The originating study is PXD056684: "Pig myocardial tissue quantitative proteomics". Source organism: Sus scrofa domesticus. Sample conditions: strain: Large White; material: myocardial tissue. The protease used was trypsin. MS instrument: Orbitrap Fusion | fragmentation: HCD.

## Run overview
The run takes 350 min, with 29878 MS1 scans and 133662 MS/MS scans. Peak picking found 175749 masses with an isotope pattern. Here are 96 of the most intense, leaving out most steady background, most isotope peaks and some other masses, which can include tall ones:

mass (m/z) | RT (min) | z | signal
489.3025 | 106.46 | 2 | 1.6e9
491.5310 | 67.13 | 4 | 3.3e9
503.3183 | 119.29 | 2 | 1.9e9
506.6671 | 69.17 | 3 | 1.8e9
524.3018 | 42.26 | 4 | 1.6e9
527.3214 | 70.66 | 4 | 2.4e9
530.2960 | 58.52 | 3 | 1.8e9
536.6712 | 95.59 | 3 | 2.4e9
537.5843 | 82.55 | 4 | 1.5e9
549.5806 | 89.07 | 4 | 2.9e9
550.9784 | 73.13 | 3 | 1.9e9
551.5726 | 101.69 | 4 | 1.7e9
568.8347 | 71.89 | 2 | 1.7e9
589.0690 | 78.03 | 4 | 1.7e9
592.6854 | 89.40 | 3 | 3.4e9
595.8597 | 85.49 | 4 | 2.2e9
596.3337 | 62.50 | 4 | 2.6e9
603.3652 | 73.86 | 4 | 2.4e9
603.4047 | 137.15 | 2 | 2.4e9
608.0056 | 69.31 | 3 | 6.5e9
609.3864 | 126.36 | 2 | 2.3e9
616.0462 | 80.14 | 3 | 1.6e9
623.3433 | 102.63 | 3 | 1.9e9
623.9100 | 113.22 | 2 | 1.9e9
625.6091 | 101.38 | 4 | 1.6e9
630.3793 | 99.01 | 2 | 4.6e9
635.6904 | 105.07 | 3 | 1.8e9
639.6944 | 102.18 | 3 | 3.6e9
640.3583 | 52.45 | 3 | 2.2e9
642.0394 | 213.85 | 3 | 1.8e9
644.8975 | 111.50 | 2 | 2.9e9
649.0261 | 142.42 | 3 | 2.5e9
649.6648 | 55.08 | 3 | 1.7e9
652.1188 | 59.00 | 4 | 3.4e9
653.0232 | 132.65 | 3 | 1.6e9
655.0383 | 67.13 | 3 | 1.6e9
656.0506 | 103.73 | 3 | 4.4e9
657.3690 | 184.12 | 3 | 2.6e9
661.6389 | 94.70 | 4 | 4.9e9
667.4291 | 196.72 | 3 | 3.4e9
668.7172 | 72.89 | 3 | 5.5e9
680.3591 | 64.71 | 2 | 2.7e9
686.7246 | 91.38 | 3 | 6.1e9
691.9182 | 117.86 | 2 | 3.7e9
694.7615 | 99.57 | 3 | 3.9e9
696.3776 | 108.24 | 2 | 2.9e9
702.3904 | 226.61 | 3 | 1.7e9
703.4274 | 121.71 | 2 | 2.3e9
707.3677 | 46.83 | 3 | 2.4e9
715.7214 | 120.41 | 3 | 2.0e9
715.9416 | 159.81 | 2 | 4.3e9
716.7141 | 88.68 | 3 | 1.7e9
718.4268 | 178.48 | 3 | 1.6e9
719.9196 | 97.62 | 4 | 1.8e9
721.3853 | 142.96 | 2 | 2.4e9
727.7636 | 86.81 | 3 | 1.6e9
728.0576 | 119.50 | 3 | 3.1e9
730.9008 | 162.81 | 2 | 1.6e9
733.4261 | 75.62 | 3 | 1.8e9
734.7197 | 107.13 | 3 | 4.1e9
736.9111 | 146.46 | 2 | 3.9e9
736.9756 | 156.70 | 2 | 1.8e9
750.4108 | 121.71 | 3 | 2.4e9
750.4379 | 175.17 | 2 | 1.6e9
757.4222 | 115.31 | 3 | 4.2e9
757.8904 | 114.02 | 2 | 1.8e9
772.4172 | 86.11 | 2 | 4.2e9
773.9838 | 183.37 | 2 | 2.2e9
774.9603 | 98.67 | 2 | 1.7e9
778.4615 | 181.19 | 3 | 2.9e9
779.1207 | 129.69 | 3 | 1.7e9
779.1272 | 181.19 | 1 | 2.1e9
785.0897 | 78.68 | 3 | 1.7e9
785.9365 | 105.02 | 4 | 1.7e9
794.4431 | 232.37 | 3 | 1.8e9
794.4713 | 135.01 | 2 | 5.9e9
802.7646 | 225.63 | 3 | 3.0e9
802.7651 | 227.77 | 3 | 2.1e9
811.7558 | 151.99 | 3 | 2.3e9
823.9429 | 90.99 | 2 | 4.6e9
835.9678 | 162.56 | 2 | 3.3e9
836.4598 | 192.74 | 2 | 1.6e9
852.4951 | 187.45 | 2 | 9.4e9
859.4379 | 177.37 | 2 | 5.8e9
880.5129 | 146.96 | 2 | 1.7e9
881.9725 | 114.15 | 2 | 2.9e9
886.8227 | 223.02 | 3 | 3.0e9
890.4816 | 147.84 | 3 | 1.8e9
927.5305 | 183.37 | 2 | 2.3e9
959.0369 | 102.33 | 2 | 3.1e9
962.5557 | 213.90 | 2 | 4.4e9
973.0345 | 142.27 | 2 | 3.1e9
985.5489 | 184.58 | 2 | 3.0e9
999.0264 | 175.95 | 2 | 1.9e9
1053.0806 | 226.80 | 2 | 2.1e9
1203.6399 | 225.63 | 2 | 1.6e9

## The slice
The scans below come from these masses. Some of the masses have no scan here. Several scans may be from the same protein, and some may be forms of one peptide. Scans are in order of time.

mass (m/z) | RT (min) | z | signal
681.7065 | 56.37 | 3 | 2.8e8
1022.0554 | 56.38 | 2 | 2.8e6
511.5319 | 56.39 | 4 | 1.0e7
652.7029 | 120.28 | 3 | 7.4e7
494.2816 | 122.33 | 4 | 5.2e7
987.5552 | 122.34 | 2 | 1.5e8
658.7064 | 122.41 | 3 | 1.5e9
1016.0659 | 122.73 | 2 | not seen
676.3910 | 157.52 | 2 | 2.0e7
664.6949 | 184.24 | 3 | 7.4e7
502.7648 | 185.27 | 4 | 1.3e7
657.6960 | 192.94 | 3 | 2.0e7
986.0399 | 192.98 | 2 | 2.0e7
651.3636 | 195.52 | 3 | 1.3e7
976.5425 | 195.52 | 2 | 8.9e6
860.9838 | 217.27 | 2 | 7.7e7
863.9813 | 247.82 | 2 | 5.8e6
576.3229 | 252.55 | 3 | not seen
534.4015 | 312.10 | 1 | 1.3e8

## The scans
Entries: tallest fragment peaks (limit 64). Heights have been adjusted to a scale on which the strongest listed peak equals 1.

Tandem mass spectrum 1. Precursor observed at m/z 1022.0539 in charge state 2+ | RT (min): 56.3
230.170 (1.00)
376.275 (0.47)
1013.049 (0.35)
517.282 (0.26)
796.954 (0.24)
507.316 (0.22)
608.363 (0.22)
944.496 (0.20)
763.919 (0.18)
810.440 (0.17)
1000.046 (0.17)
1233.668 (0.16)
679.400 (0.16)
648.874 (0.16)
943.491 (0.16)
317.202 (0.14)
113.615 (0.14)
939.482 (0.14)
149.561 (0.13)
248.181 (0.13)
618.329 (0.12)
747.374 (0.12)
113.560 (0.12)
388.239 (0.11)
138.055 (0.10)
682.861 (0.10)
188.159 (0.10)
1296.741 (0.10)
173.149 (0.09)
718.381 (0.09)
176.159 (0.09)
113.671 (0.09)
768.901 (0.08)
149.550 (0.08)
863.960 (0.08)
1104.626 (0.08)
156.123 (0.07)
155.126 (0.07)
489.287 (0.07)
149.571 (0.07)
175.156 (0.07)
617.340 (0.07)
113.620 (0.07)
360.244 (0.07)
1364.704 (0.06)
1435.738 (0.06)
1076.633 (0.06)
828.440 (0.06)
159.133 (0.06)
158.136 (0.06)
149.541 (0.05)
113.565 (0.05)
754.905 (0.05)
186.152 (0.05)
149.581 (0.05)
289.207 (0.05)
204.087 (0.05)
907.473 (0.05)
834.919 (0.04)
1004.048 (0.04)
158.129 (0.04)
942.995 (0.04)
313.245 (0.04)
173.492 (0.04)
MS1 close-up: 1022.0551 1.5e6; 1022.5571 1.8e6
Assignment: [TMT6plex]-SAETEK[TMT6plex]EMATMK[TMT6plex] - 99%
Protein: Myosin-7 (MYH7, P79293)
Interpreted peaks:
| m/z | ion |
|---|---|
| 230.170 | cleaved tag |
| 289.207 | a1 |
| 317.202 | b1 |
| 360.244 | a2 |
| 376.275 | y1 |
| 388.239 | b2 |
| 489.287 | a3 |
| 507.316 | y2 |
| 517.282 | b3 |
| 608.363 | y3 |
| 617.340 | b7 2+ |
| 618.329 | b4 |
| 648.874 | y7 2+ |
| 679.400 | y4 |
| 682.861 | b8 2+ |
| 718.381 | b9 2+ |
| 747.374 | b5 |
| 763.919 | y9 2+ |
| 768.901 | b10 2+ |
| 810.440 | y5 |
| 828.440 | y10 2+ |
| 863.960 | y11 2+ |
| 939.482 | y6 |
| 1013.049 | prec-H2O 2+ |
| 1076.633 | a6 |
| 1104.626 | b6 |
| 1233.668 | b7 |
| 1296.741 | y7 |
| 1364.704 | b8 |
| 1435.738 | b9 |

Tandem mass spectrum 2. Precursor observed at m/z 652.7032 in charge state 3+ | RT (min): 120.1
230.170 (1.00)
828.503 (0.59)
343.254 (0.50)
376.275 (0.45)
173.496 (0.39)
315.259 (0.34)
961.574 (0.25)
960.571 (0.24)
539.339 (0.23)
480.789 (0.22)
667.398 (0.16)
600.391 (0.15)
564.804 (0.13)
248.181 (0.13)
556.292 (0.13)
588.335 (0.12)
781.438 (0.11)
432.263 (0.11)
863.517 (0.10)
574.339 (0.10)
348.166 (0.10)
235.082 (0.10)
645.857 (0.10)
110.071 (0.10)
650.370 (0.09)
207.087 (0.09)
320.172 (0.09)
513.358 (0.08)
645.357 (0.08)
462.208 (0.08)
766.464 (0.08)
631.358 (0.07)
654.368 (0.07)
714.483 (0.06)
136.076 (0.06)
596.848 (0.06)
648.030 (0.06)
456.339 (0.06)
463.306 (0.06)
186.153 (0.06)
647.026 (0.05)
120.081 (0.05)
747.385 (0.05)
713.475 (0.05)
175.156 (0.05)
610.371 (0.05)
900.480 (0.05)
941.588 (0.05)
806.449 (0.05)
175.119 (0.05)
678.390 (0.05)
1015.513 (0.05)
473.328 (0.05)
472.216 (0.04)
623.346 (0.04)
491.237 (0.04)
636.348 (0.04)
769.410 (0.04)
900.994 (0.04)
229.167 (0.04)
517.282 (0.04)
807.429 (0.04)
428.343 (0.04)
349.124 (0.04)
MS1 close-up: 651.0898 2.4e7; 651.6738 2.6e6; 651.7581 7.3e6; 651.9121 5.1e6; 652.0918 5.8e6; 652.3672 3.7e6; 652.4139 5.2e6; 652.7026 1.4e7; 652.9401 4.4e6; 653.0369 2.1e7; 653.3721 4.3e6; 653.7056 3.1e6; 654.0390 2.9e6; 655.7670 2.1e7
Assignment: [TMT6plex]-LLGSLDID[Dehydrated]HNQYK[TMT6plex] - 80%
Protein: Myosin-7 (MYH7, P79293), if the peptide is right
Interpreted peaks:
| m/z | ion |
|---|---|
| 110.071 | imm(H) |
| 136.076 | imm(Y) |
| 207.087 | D[Dehydrated]H-CO internal |
| 230.170 | cleaved tag |
| 235.082 | D[Dehydrated]H internal |
| 315.259 | a1 |
| 343.254 | b1 |
| 348.166 | ID[Dehydrated]H internal |
| 349.124 | D[Dehydrated]HN internal |
| 376.275 | y1 |
| 428.343 | a2 |
| 456.339 | b2 |
| 462.208 | ID[Dehydrated]HN internal |
| 513.358 | b3 |
| 539.339 | y2 |
| 556.292 | y7-NH3 2+ |
| 564.804 | y7 2+ |
| 588.335 | b9 2+ |
| 600.391 | b4 |
| 636.348 | b10-H2O 2+ |
| 645.357 | b10 2+ |
| 645.857 | b10 2+ isotope |
| 647.026 | prec-NH3 3+ |
| 650.370 | y3-NH3 |
| 667.398 | y3 |
| 713.475 | b5 |
| 781.438 | y4 |
| 807.429 | y12 2+ |
| 828.503 | b6 |
| 941.588 | b7 |
| 1015.513 | y6 |

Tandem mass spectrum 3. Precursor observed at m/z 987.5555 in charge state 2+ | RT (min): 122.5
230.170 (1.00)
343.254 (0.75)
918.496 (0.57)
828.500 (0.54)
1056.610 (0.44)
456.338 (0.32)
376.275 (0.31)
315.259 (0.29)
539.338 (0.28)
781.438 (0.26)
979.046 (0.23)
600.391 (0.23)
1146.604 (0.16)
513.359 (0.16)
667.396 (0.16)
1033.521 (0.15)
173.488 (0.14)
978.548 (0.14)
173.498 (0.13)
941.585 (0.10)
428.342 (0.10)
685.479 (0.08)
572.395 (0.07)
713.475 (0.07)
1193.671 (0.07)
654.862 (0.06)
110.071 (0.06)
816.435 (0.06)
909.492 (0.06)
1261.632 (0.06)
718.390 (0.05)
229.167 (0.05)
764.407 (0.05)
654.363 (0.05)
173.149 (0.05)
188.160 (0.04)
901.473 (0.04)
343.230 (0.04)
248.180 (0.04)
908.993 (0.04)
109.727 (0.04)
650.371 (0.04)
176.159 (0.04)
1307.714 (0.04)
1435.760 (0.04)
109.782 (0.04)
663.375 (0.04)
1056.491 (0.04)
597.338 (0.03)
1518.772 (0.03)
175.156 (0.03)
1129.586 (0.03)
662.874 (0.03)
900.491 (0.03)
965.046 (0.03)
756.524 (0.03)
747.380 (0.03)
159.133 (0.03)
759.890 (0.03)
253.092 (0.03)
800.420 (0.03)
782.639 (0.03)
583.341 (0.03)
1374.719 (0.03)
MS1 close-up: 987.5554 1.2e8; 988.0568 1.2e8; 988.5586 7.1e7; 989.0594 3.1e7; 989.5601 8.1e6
Assignment: [TMT6plex]-LLGSLDIDHNQYK[TMT6plex] - 99%
Protein: Myosin-7 (MYH7, P79293)
Interpreted peaks:
| m/z | ion |
|---|---|
| 110.071 | imm(H) |
| 230.170 | cleaved tag |
| 253.092 | DH internal |
| 315.259 | a1 |
| 343.254 | b1 |
| 376.275 | y1 |
| 428.342 | a2 |
| 456.338 | b2 |
| 513.359 | b3 |
| 539.338 | y2 |
| 572.395 | a4 |
| 597.338 | b9 2+ |
| 600.391 | b4 |
| 650.371 | y3-NH3 |
| 654.363 | b10 2+ |
| 654.862 | b10 2+ isotope |
| 667.396 | y3 |
| 685.479 | a5 |
| 713.475 | b5 |
| 718.390 | b11 2+ |
| 759.890 | y11 2+ |
| 764.407 | y4-NH3 |
| 781.438 | y4 |
| 816.435 | y12 2+ |
| 828.500 | b6 |
| 901.473 | y5-NH3 |
| 918.496 | y5 |
| 941.585 | b7 |
| 978.548 | prec-H2O 2+ |
| 979.046 | prec-NH3 2+ |
| 1033.521 | y6 |
| 1056.610 | b8 |
| 1129.586 | y7-NH3 |
| 1146.604 | y7 |
| 1193.671 | b9 |
| 1261.632 | y8 |
| 1307.714 | b10 |
| 1374.719 | y9 |
| 1435.760 | b11 |
| 1518.772 | y11 |

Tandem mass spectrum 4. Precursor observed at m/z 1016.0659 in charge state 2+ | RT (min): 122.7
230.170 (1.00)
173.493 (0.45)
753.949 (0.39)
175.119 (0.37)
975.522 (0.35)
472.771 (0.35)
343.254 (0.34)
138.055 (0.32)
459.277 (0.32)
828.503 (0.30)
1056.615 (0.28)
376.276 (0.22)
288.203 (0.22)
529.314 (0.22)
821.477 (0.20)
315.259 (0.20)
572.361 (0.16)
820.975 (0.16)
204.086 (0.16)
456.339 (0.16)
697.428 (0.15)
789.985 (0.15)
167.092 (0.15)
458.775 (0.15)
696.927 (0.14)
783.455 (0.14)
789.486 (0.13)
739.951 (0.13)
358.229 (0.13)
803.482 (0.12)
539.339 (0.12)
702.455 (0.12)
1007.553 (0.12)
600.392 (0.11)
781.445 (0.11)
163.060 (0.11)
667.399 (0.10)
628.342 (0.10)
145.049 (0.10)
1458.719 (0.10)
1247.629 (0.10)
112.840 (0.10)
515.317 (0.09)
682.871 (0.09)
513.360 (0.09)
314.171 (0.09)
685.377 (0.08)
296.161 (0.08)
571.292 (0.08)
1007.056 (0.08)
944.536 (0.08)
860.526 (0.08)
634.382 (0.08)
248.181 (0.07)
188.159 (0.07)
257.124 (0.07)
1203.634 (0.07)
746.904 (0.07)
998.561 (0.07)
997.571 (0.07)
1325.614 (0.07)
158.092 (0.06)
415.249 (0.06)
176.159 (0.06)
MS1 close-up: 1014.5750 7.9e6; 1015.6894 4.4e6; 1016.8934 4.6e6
Compared with scan 3, the neutral mass is about 57.02 Da heavier. Recurring here: that scan's b3, b4, b6, b8, y1, y2, y3 and y4. Moved by the same mass, divided by the ion's charge: scan 3's b10 2+ to 682.871, b11 2+ to 746.904, y5 to 975.522, y7 to 1203.634.
Assignment: [TMT6plex]-LLGSLDIDH[Carbamidomethyl]NQYK[TMT6plex] - 90%
Protein: Myosin-7 (MYH7, P79293)
Interpreted peaks:
| m/z | ion |
|---|---|
| 230.170 | cleaved tag |
| 315.259 | a1 |
| 343.254 | b1 |
| 376.276 | y1 |
| 456.339 | b2 |
| 513.360 | b3 |
| 539.339 | y2 |
| 600.392 | b4 |
| 667.399 | y3 |
| 682.871 | b10 2+ |
| 746.904 | b11 2+ |
| 781.445 | y4 |
| 828.503 | b6 |
| 975.522 | y5 |
| 1007.056 | prec-H2O 2+ |
| 1007.553 | prec-NH3 2+ |
| 1056.615 | b8 |
| 1203.634 | y7 |

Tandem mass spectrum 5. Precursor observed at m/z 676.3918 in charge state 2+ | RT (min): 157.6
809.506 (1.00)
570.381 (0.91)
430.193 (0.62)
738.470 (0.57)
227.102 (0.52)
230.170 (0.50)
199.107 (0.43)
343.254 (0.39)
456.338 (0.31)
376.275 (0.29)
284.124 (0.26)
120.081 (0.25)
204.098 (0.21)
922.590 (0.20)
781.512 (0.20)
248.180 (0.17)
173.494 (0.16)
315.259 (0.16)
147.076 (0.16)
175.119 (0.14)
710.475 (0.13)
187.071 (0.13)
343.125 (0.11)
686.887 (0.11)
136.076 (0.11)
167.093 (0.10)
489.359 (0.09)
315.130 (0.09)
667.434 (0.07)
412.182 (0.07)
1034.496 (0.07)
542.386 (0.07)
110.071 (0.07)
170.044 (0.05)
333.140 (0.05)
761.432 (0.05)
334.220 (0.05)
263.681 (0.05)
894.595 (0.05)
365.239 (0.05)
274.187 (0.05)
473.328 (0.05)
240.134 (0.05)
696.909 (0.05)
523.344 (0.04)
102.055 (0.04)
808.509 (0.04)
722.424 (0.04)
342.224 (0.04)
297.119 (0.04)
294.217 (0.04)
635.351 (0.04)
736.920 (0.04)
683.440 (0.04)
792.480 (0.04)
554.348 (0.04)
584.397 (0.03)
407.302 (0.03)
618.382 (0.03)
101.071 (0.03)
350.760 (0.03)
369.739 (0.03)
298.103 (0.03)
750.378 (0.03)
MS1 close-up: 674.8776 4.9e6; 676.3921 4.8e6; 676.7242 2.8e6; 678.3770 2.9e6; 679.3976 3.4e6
Assignment: [TMT6plex]-ILNPAAIPEGQ - 99%
Protein: Myosin-7 (MYH7, P79293)
Interpreted peaks:
| m/z | ion |
|---|---|
| 101.071 | imm(Q) |
| 102.055 | imm(E) |
| 147.076 | y1 |
| 187.071 | y2-NH3 |
| 199.107 | PE-CO internal |
| 204.098 | y2 |
| 227.102 | PE internal |
| 230.170 | cleaved tag |
| 240.134 | PAA internal |
| 284.124 | PEG internal |
| 315.130 | y3-H2O |
| 315.259 | a1 |
| 333.140 | y3 |
| 343.254 | b1 |
| 412.182 | y4-H2O |
| 430.193 | y4 |
| 456.338 | b2 |
| 542.386 | a3 |
| 570.381 | b3 |
| 667.434 | b4 |
| 710.475 | a5 |
| 738.470 | b5 |
| 781.512 | a6 |
| 792.480 | b6-NH3 |
| 809.506 | b6 |
| 894.595 | a7 |
| 922.590 | b7 |

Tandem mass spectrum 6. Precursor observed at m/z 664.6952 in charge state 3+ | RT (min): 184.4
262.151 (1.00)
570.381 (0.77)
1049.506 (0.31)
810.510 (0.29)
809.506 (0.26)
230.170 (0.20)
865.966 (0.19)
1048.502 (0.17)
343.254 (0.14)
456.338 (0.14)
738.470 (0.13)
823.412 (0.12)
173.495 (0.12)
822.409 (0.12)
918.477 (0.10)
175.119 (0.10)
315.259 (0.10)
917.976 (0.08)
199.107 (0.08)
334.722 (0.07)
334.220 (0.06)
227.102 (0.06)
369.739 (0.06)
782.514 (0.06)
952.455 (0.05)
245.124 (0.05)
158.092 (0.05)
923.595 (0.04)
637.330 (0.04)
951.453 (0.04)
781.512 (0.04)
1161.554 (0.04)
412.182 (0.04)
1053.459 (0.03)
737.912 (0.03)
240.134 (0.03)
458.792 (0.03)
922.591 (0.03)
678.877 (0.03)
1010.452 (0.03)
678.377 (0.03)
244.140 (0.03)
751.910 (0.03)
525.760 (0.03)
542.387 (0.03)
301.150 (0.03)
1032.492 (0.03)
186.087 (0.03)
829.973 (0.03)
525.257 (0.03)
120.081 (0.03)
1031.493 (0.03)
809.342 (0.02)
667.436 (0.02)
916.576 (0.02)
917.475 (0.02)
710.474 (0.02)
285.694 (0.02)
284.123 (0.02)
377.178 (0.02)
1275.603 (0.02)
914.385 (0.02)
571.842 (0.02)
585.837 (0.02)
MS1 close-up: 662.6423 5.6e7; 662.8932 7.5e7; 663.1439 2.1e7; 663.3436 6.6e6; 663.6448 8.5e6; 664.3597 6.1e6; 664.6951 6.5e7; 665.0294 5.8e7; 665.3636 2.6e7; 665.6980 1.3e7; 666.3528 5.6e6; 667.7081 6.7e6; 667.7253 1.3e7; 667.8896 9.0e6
Against scan 5, the neutral mass is about 640.29 Da heavier. The peaks in common include that scan's b1, b2, b3, b4, b5, b6 and b7.
Assignment: [TMT6plex]-ILNPAAIPEGQFIDSR and a sodium ion in place of a proton (+21.982 Da), position not fixed by the fragments - 90%
Protein: Myosin-7 (MYH7, P79293)
Interpreted peaks:
| m/z | ion |
|---|---|
| 120.081 | imm(F) |
| 158.092 | y1-NH3 |
| 175.119 | y1 |
| 186.087 | GQ internal |
| 230.170 | cleaved tag |
| 240.134 | PAA internal |
| 244.140 | y2-H2O |
| 245.124 | y2-NH3 |
| 262.151 | y2 |
| 315.259 | a1 |
| 343.254 | b1 |
| 377.178 | y3 |
| 456.338 | b2 |
| 542.387 | a3 |
| 570.381 | b3 |
| 637.330 | y5 |
| 667.436 | b4 |
| 710.474 | a5 |
| 738.470 | b5 |
| 781.512 | a6 |
| 809.506 | b6 |
| 822.409 | y7 |
| 823.412 | y7 isotope |
| 922.591 | b7 |
| 1053.459 | y9-NH3 |

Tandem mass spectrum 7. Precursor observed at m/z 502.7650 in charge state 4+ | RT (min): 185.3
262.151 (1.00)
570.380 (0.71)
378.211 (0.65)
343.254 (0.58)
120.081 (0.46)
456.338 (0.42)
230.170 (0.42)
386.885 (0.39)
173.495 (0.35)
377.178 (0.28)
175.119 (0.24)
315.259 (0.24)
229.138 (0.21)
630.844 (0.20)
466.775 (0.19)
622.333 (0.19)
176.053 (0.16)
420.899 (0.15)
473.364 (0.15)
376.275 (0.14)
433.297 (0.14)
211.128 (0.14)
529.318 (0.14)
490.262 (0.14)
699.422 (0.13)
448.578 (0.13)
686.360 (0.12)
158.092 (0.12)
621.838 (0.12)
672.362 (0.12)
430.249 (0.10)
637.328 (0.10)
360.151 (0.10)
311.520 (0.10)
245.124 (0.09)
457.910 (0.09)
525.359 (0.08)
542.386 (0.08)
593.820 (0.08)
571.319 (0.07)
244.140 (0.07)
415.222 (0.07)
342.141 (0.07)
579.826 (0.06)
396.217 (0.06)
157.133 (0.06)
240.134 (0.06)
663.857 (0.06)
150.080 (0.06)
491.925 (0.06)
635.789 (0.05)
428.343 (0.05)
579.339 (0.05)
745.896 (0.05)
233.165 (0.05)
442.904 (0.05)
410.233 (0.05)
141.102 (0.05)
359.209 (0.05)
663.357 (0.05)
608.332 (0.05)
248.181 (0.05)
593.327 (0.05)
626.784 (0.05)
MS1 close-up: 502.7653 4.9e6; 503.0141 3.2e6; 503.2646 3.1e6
Relative to scan 6, this peptide measures about 15.97 Da heavier. The peaks in common include that scan's b1, b2, b3, y1, y2, y3 and y5.
Assignment: [TMT6plex]-ILNPAAIPEGQFIDSR + a calcium ion in place of two protons (+37.947 Da) (site open) - 90%
Protein: Myosin-7 (MYH7, P79293)
Interpreted peaks:
| m/z | ion |
|---|---|
| 120.081 | imm(F) |
| 158.092 | y1-NH3 |
| 175.119 | y1 |
| 230.170 | cleaved tag |
| 240.134 | PAA internal |
| 244.140 | y2-H2O |
| 245.124 | y2-NH3 |
| 262.151 | y2 |
| 315.259 | a1 |
| 343.254 | b1 |
| 360.151 | y3-NH3 |
| 377.178 | y3 |
| 428.343 | a2 |
| 456.338 | b2 |
| 490.262 | y4 |
| 542.386 | a3 |
| 570.380 | b3 |
| 626.784 | y11-H2O 2+ |
| 635.789 | y11 2+ |
| 637.328 | y5 |

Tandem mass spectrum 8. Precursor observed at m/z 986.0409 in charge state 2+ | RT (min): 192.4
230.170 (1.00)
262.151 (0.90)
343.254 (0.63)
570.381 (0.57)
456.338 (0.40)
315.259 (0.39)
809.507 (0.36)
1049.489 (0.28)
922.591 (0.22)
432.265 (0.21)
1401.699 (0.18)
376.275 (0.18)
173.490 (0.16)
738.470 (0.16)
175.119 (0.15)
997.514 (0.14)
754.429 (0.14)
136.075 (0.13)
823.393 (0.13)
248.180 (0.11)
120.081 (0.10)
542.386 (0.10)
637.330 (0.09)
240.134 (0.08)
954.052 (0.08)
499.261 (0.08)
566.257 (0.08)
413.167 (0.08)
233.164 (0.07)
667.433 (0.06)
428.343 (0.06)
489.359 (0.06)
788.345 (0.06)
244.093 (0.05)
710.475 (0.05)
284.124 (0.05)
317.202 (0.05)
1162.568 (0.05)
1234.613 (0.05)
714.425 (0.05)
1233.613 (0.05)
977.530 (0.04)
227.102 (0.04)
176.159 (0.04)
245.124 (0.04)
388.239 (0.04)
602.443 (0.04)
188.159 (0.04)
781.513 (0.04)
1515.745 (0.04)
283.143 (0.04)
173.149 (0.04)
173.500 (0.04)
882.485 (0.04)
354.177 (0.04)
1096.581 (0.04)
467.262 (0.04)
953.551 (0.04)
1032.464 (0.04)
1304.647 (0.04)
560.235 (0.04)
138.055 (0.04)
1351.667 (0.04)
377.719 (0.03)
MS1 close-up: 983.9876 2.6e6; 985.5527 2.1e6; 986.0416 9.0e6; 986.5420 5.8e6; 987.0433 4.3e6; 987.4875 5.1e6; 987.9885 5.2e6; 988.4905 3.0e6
Against scan 6, the neutral mass is about 21.00 Da lighter. Shared peaks include that scan's b3, b4, b5, b6, b7, y1, y2 and y5.
Assignment: [TMT6plex]-ILNPAAIPEGQ[Deamidated]FIDSR - 95%
Protein: Myosin-7 (MYH7, P79293)
Interpreted peaks:
| m/z | ion |
|---|---|
| 120.081 | imm(F) |
| 175.119 | y1 |
| 227.102 | PE internal |
| 230.170 | cleaved tag |
| 240.134 | PAA internal |
| 245.124 | y2-NH3 |
| 262.151 | y2 |
| 284.124 | PEG internal |
| 315.259 | a1 |
| 343.254 | b1 |
| 354.177 | NPAA internal |
| 413.167 | PEGQ[Deamidated] internal |
| 428.343 | a2 |
| 456.338 | b2 |
| 542.386 | a3 |
| 560.235 | PEGQ[Deamidated]F internal |
| 570.381 | b3 |
| 637.330 | y5 |
| 667.433 | b4 |
| 710.475 | a5 |
| 738.470 | b5 |
| 781.513 | a6 |
| 809.507 | b6 |
| 823.393 | y7 |
| 922.591 | b7 |
| 977.530 | prec-NH3 2+ |
| 1032.464 | y9-NH3 |
| 1049.489 | y9 |
| 1162.568 | y10 |
| 1233.613 | y11 |
| 1234.613 | y11 isotope |
| 1304.647 | y12 |
| 1401.699 | y13 |
| 1515.745 | y14 |

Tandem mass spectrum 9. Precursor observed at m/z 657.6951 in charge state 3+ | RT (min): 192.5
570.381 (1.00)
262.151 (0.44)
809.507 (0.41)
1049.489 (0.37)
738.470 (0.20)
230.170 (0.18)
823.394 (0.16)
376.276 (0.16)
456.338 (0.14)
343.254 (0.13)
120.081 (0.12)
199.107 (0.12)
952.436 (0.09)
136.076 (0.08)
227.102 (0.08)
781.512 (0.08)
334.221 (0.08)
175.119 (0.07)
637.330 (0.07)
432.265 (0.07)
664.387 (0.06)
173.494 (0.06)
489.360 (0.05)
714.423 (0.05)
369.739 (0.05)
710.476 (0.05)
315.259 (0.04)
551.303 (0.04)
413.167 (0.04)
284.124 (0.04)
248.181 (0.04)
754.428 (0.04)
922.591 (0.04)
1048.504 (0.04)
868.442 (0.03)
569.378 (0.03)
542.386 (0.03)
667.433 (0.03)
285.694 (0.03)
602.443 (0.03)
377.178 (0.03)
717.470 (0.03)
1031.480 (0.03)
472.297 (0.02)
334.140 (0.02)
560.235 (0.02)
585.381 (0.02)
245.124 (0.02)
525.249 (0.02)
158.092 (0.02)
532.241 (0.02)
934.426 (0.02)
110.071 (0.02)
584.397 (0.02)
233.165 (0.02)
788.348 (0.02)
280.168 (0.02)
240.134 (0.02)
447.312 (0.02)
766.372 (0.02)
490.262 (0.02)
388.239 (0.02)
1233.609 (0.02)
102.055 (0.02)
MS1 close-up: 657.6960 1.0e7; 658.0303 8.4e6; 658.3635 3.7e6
The same neutral mass as scan 8, at another charge and at about the same time. The peaks in common include that scan's b6, b7, y1, y2, y5, y7, y9 and y11.
Assignment: [TMT6plex]-ILNPAAIPEGQ[Deamidated]FIDSR - 99%
Protein: Myosin-7 (MYH7, P79293)
Interpreted peaks:
| m/z | ion |
|---|---|
| 102.055 | imm(E) |
| 120.081 | imm(F) |
| 158.092 | y1-NH3 |
| 175.119 | y1 |
| 199.107 | PE-CO internal |
| 227.102 | PE internal |
| 230.170 | cleaved tag |
| 240.134 | PAA internal |
| 245.124 | y2-NH3 |
| 262.151 | y2 |
| 284.124 | PEG internal |
| 315.259 | a1 |
| 334.140 | GQ[Deamidated]F internal |
| 343.254 | b1 |
| 377.178 | y3 |
| 413.167 | PEGQ[Deamidated] internal |
| 456.338 | b2 |
| 490.262 | y4 |
| 525.249 | y9 2+ |
| 542.386 | a3 |
| 560.235 | PEGQ[Deamidated]F internal |
| 570.381 | b3 |
| 637.330 | y5 |
| 667.433 | b4 |
| 710.476 | a5 |
| 738.470 | b5 |
| 766.372 | y6 |
| 781.512 | a6 |
| 809.507 | b6 |
| 823.394 | y7 |
| 922.591 | b7 |
| 934.426 | y8-H2O |
| 952.436 | y8 |
| 1031.480 | y9-H2O |
| 1049.489 | y9 |
| 1233.609 | y11 |

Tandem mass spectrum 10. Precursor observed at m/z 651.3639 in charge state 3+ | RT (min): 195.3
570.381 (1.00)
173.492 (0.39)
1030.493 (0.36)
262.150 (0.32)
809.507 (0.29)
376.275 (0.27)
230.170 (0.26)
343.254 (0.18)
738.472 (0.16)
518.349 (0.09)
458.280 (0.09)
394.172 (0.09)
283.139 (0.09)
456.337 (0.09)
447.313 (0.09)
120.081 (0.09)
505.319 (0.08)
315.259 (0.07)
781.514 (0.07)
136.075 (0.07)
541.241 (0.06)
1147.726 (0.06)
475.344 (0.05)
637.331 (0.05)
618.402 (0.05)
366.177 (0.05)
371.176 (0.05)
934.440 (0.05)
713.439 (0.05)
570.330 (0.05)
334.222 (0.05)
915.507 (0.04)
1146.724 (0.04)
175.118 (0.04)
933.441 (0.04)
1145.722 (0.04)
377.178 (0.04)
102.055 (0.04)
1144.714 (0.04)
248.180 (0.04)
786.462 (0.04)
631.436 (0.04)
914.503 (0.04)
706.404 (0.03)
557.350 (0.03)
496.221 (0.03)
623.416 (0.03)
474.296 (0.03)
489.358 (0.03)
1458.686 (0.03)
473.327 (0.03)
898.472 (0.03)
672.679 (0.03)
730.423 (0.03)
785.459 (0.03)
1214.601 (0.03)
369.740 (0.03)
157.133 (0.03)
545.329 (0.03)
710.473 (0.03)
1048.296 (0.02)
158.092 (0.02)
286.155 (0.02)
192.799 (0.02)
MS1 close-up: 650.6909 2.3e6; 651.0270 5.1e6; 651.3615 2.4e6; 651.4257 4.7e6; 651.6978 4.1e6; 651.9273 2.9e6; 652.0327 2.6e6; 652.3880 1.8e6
Compared with scan 9, the neutral mass is about 18.99 Da lighter. The peaks in common include scan 9's b2, b3, b5, b6, y1, y2, y3 and y5. Moved by the same mass: that scan's y8 to 933.441, y9 to 1030.493.
Assignment: [TMT6plex]-ILNPAAIPE[Dehydrated]GQFIDSR - 85%
Protein: Myosin-7 (MYH7, P79293)
Interpreted peaks:
| m/z | ion |
|---|---|
| 120.081 | imm(F) |
| 158.092 | y1-NH3 |
| 175.118 | y1 |
| 230.170 | cleaved tag |
| 262.150 | y2 |
| 283.139 | NPA internal |
| 315.259 | a1 |
| 343.254 | b1 |
| 377.178 | y3 |
| 394.172 | PE[Dehydrated]GQ internal |
| 456.337 | b2 |
| 541.241 | PE[Dehydrated]GQF internal |
| 570.381 | b3 |
| 637.331 | y5 |
| 710.473 | a5 |
| 738.472 | b5 |
| 781.514 | a6 |
| 809.507 | b6 |
| 933.441 | y8 |
| 934.440 | y8 isotope |
| 1030.493 | y9 |

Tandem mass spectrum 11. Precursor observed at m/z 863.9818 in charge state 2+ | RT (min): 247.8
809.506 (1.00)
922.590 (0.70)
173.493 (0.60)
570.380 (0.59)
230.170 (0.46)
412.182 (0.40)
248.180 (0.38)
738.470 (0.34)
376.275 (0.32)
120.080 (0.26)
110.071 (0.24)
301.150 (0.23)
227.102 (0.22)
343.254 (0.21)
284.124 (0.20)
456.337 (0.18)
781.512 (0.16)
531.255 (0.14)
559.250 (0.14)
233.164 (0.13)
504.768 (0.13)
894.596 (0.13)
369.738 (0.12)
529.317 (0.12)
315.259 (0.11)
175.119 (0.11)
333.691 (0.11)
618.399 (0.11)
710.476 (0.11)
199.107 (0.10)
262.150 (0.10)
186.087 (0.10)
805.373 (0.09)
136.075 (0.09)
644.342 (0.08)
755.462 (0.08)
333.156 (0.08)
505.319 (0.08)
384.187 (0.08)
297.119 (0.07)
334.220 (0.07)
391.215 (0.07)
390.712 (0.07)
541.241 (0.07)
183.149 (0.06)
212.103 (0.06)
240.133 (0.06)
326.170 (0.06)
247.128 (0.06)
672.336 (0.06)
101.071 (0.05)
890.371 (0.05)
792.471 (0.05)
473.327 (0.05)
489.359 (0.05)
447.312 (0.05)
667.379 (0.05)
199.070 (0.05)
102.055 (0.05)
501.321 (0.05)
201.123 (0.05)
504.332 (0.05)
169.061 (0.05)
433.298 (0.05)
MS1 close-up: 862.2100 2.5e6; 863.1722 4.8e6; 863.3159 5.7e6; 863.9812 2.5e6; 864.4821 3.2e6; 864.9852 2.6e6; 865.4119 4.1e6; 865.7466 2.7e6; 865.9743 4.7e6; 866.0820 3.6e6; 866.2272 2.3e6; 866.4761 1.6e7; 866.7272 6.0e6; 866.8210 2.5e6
Relative to scan 5, this peptide measures about 375.18 Da heavier. Shared peaks include scan 5's b1, b2, b3, b5, b6 and b7. Moved by the same mass: scan 5's y4 to 805.373 (y7 here).
Assignment: [TMT6plex]-ILNPAAIPEGQFID - 99%
Protein: Myosin-7 (MYH7, P79293)
Interpreted peaks:
| m/z | ion |
|---|---|
| 101.071 | imm(Q) |
| 102.055 | imm(E) |
| 120.080 | imm(F) |
| 230.170 | cleaved tag |
| 240.133 | PAA internal |
| 247.128 | y2 |
| 284.124 | PEG internal |
| 315.259 | a1 |
| 333.156 | GQF internal |
| 343.254 | b1 |
| 412.182 | PEGQ internal |
| 456.337 | b2 |
| 559.250 | PEGQF internal |
| 570.380 | b3 |
| 672.336 | PEGQFI internal |
| 710.476 | a5 |
| 738.470 | b5 |
| 781.512 | a6 |
| 805.373 | y7 |
| 809.506 | b6 |
| 894.596 | a7 |
| 922.590 | b7 |

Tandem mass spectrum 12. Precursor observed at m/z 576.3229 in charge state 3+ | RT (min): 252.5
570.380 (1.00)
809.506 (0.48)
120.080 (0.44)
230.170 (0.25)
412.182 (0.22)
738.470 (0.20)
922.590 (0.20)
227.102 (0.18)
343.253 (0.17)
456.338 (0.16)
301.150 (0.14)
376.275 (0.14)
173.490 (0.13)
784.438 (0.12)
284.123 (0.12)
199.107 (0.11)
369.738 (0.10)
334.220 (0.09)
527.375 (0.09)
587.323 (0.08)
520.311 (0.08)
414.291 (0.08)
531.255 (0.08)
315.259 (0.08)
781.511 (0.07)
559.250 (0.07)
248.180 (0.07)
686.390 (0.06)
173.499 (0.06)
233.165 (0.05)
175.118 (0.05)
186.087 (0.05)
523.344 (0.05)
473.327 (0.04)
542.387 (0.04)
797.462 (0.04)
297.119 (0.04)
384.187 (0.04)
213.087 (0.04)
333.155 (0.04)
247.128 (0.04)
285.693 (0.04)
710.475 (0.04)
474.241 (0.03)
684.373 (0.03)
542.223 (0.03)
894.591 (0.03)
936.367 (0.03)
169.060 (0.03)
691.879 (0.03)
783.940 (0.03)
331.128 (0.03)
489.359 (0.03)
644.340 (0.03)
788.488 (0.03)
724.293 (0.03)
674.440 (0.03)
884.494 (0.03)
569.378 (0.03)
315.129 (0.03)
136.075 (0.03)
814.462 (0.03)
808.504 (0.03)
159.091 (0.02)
Same neutral mass as scan 11, at another charge, but 5 min later. Recurring here: scan 11's b1, b2, b3, b5, b6, b7 and y2.
Assignment: [TMT6plex]-ILNPAAIPEGQFID - 99%
Protein: Myosin-7 (MYH7, P79293)
Interpreted peaks:
| m/z | ion |
|---|---|
| 120.080 | imm(F) |
| 186.087 | GQ internal |
| 199.107 | PE-CO internal |
| 227.102 | PE internal |
| 230.170 | cleaved tag |
| 247.128 | y2 |
| 284.123 | PEG internal |
| 297.119 | EGQ-H2O internal |
| 315.129 | EGQ internal |
| 315.259 | a1 |
| 333.155 | GQF internal |
| 343.253 | b1 |
| 412.182 | PEGQ internal |
| 456.338 | b2 |
| 542.387 | a3 |
| 559.250 | PEGQF internal |
| 570.380 | b3 |
| 710.475 | a5 |
| 738.470 | b5 |
| 781.511 | a6 |
| 809.506 | b6 |
| 894.591 | a7 |
| 922.590 | b7 |

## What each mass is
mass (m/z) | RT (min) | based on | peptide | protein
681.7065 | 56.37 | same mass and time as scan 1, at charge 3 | [TMT6plex]-SAETEK[TMT6plex]EMATMK[TMT6plex] | MYH7
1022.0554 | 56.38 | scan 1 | [TMT6plex]-SAETEK[TMT6plex]EMATMK[TMT6plex] | MYH7
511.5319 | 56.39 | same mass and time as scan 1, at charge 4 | [TMT6plex]-SAETEK[TMT6plex]EMATMK[TMT6plex] | MYH7
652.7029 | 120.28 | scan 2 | [TMT6plex]-LLGSLDID[Dehydrated]HNQYK[TMT6plex] (uncertain) | MYH7, if the peptide is right
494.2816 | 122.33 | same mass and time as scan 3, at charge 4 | [TMT6plex]-LLGSLDIDHNQYK[TMT6plex] | MYH7
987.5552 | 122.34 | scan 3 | [TMT6plex]-LLGSLDIDHNQYK[TMT6plex] | MYH7
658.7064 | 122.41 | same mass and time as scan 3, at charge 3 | [TMT6plex]-LLGSLDIDHNQYK[TMT6plex] | MYH7
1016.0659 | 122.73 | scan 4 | [TMT6plex]-LLGSLDIDH[Carbamidomethyl]NQYK[TMT6plex] | MYH7
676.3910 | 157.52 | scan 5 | [TMT6plex]-ILNPAAIPEGQ | MYH7
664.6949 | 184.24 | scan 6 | [TMT6plex]-ILNPAAIPEGQFIDSR and a sodium ion in place of a proton (+21.982 Da), position not fixed by the fragments | MYH7
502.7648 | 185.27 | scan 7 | [TMT6plex]-ILNPAAIPEGQFIDSR and a calcium ion in place of two protons (+37.947 Da), position not fixed by the fragments | MYH7
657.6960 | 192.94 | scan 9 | [TMT6plex]-ILNPAAIPEGQ[Deamidated]FIDSR | MYH7
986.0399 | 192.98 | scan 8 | [TMT6plex]-ILNPAAIPEGQ[Deamidated]FIDSR | MYH7
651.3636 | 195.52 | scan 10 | [TMT6plex]-ILNPAAIPE[Dehydrated]GQFIDSR | MYH7
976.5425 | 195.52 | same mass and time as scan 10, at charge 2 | [TMT6plex]-ILNPAAIPE[Dehydrated]GQFIDSR | MYH7
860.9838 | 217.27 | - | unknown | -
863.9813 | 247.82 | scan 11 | [TMT6plex]-ILNPAAIPEGQFID | MYH7
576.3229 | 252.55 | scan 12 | [TMT6plex]-ILNPAAIPEGQFID | MYH7
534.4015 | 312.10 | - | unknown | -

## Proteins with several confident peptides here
- Scans 1, 3, 4, 5, 6, 7, 8, 9, 10, 11 and 12: 5 peptides of Myosin-7 (MYH7, P79293). These scans cover residues 724-739, 745-757 and 842-853 of its 1935 residues. Scan 2 may belong here too.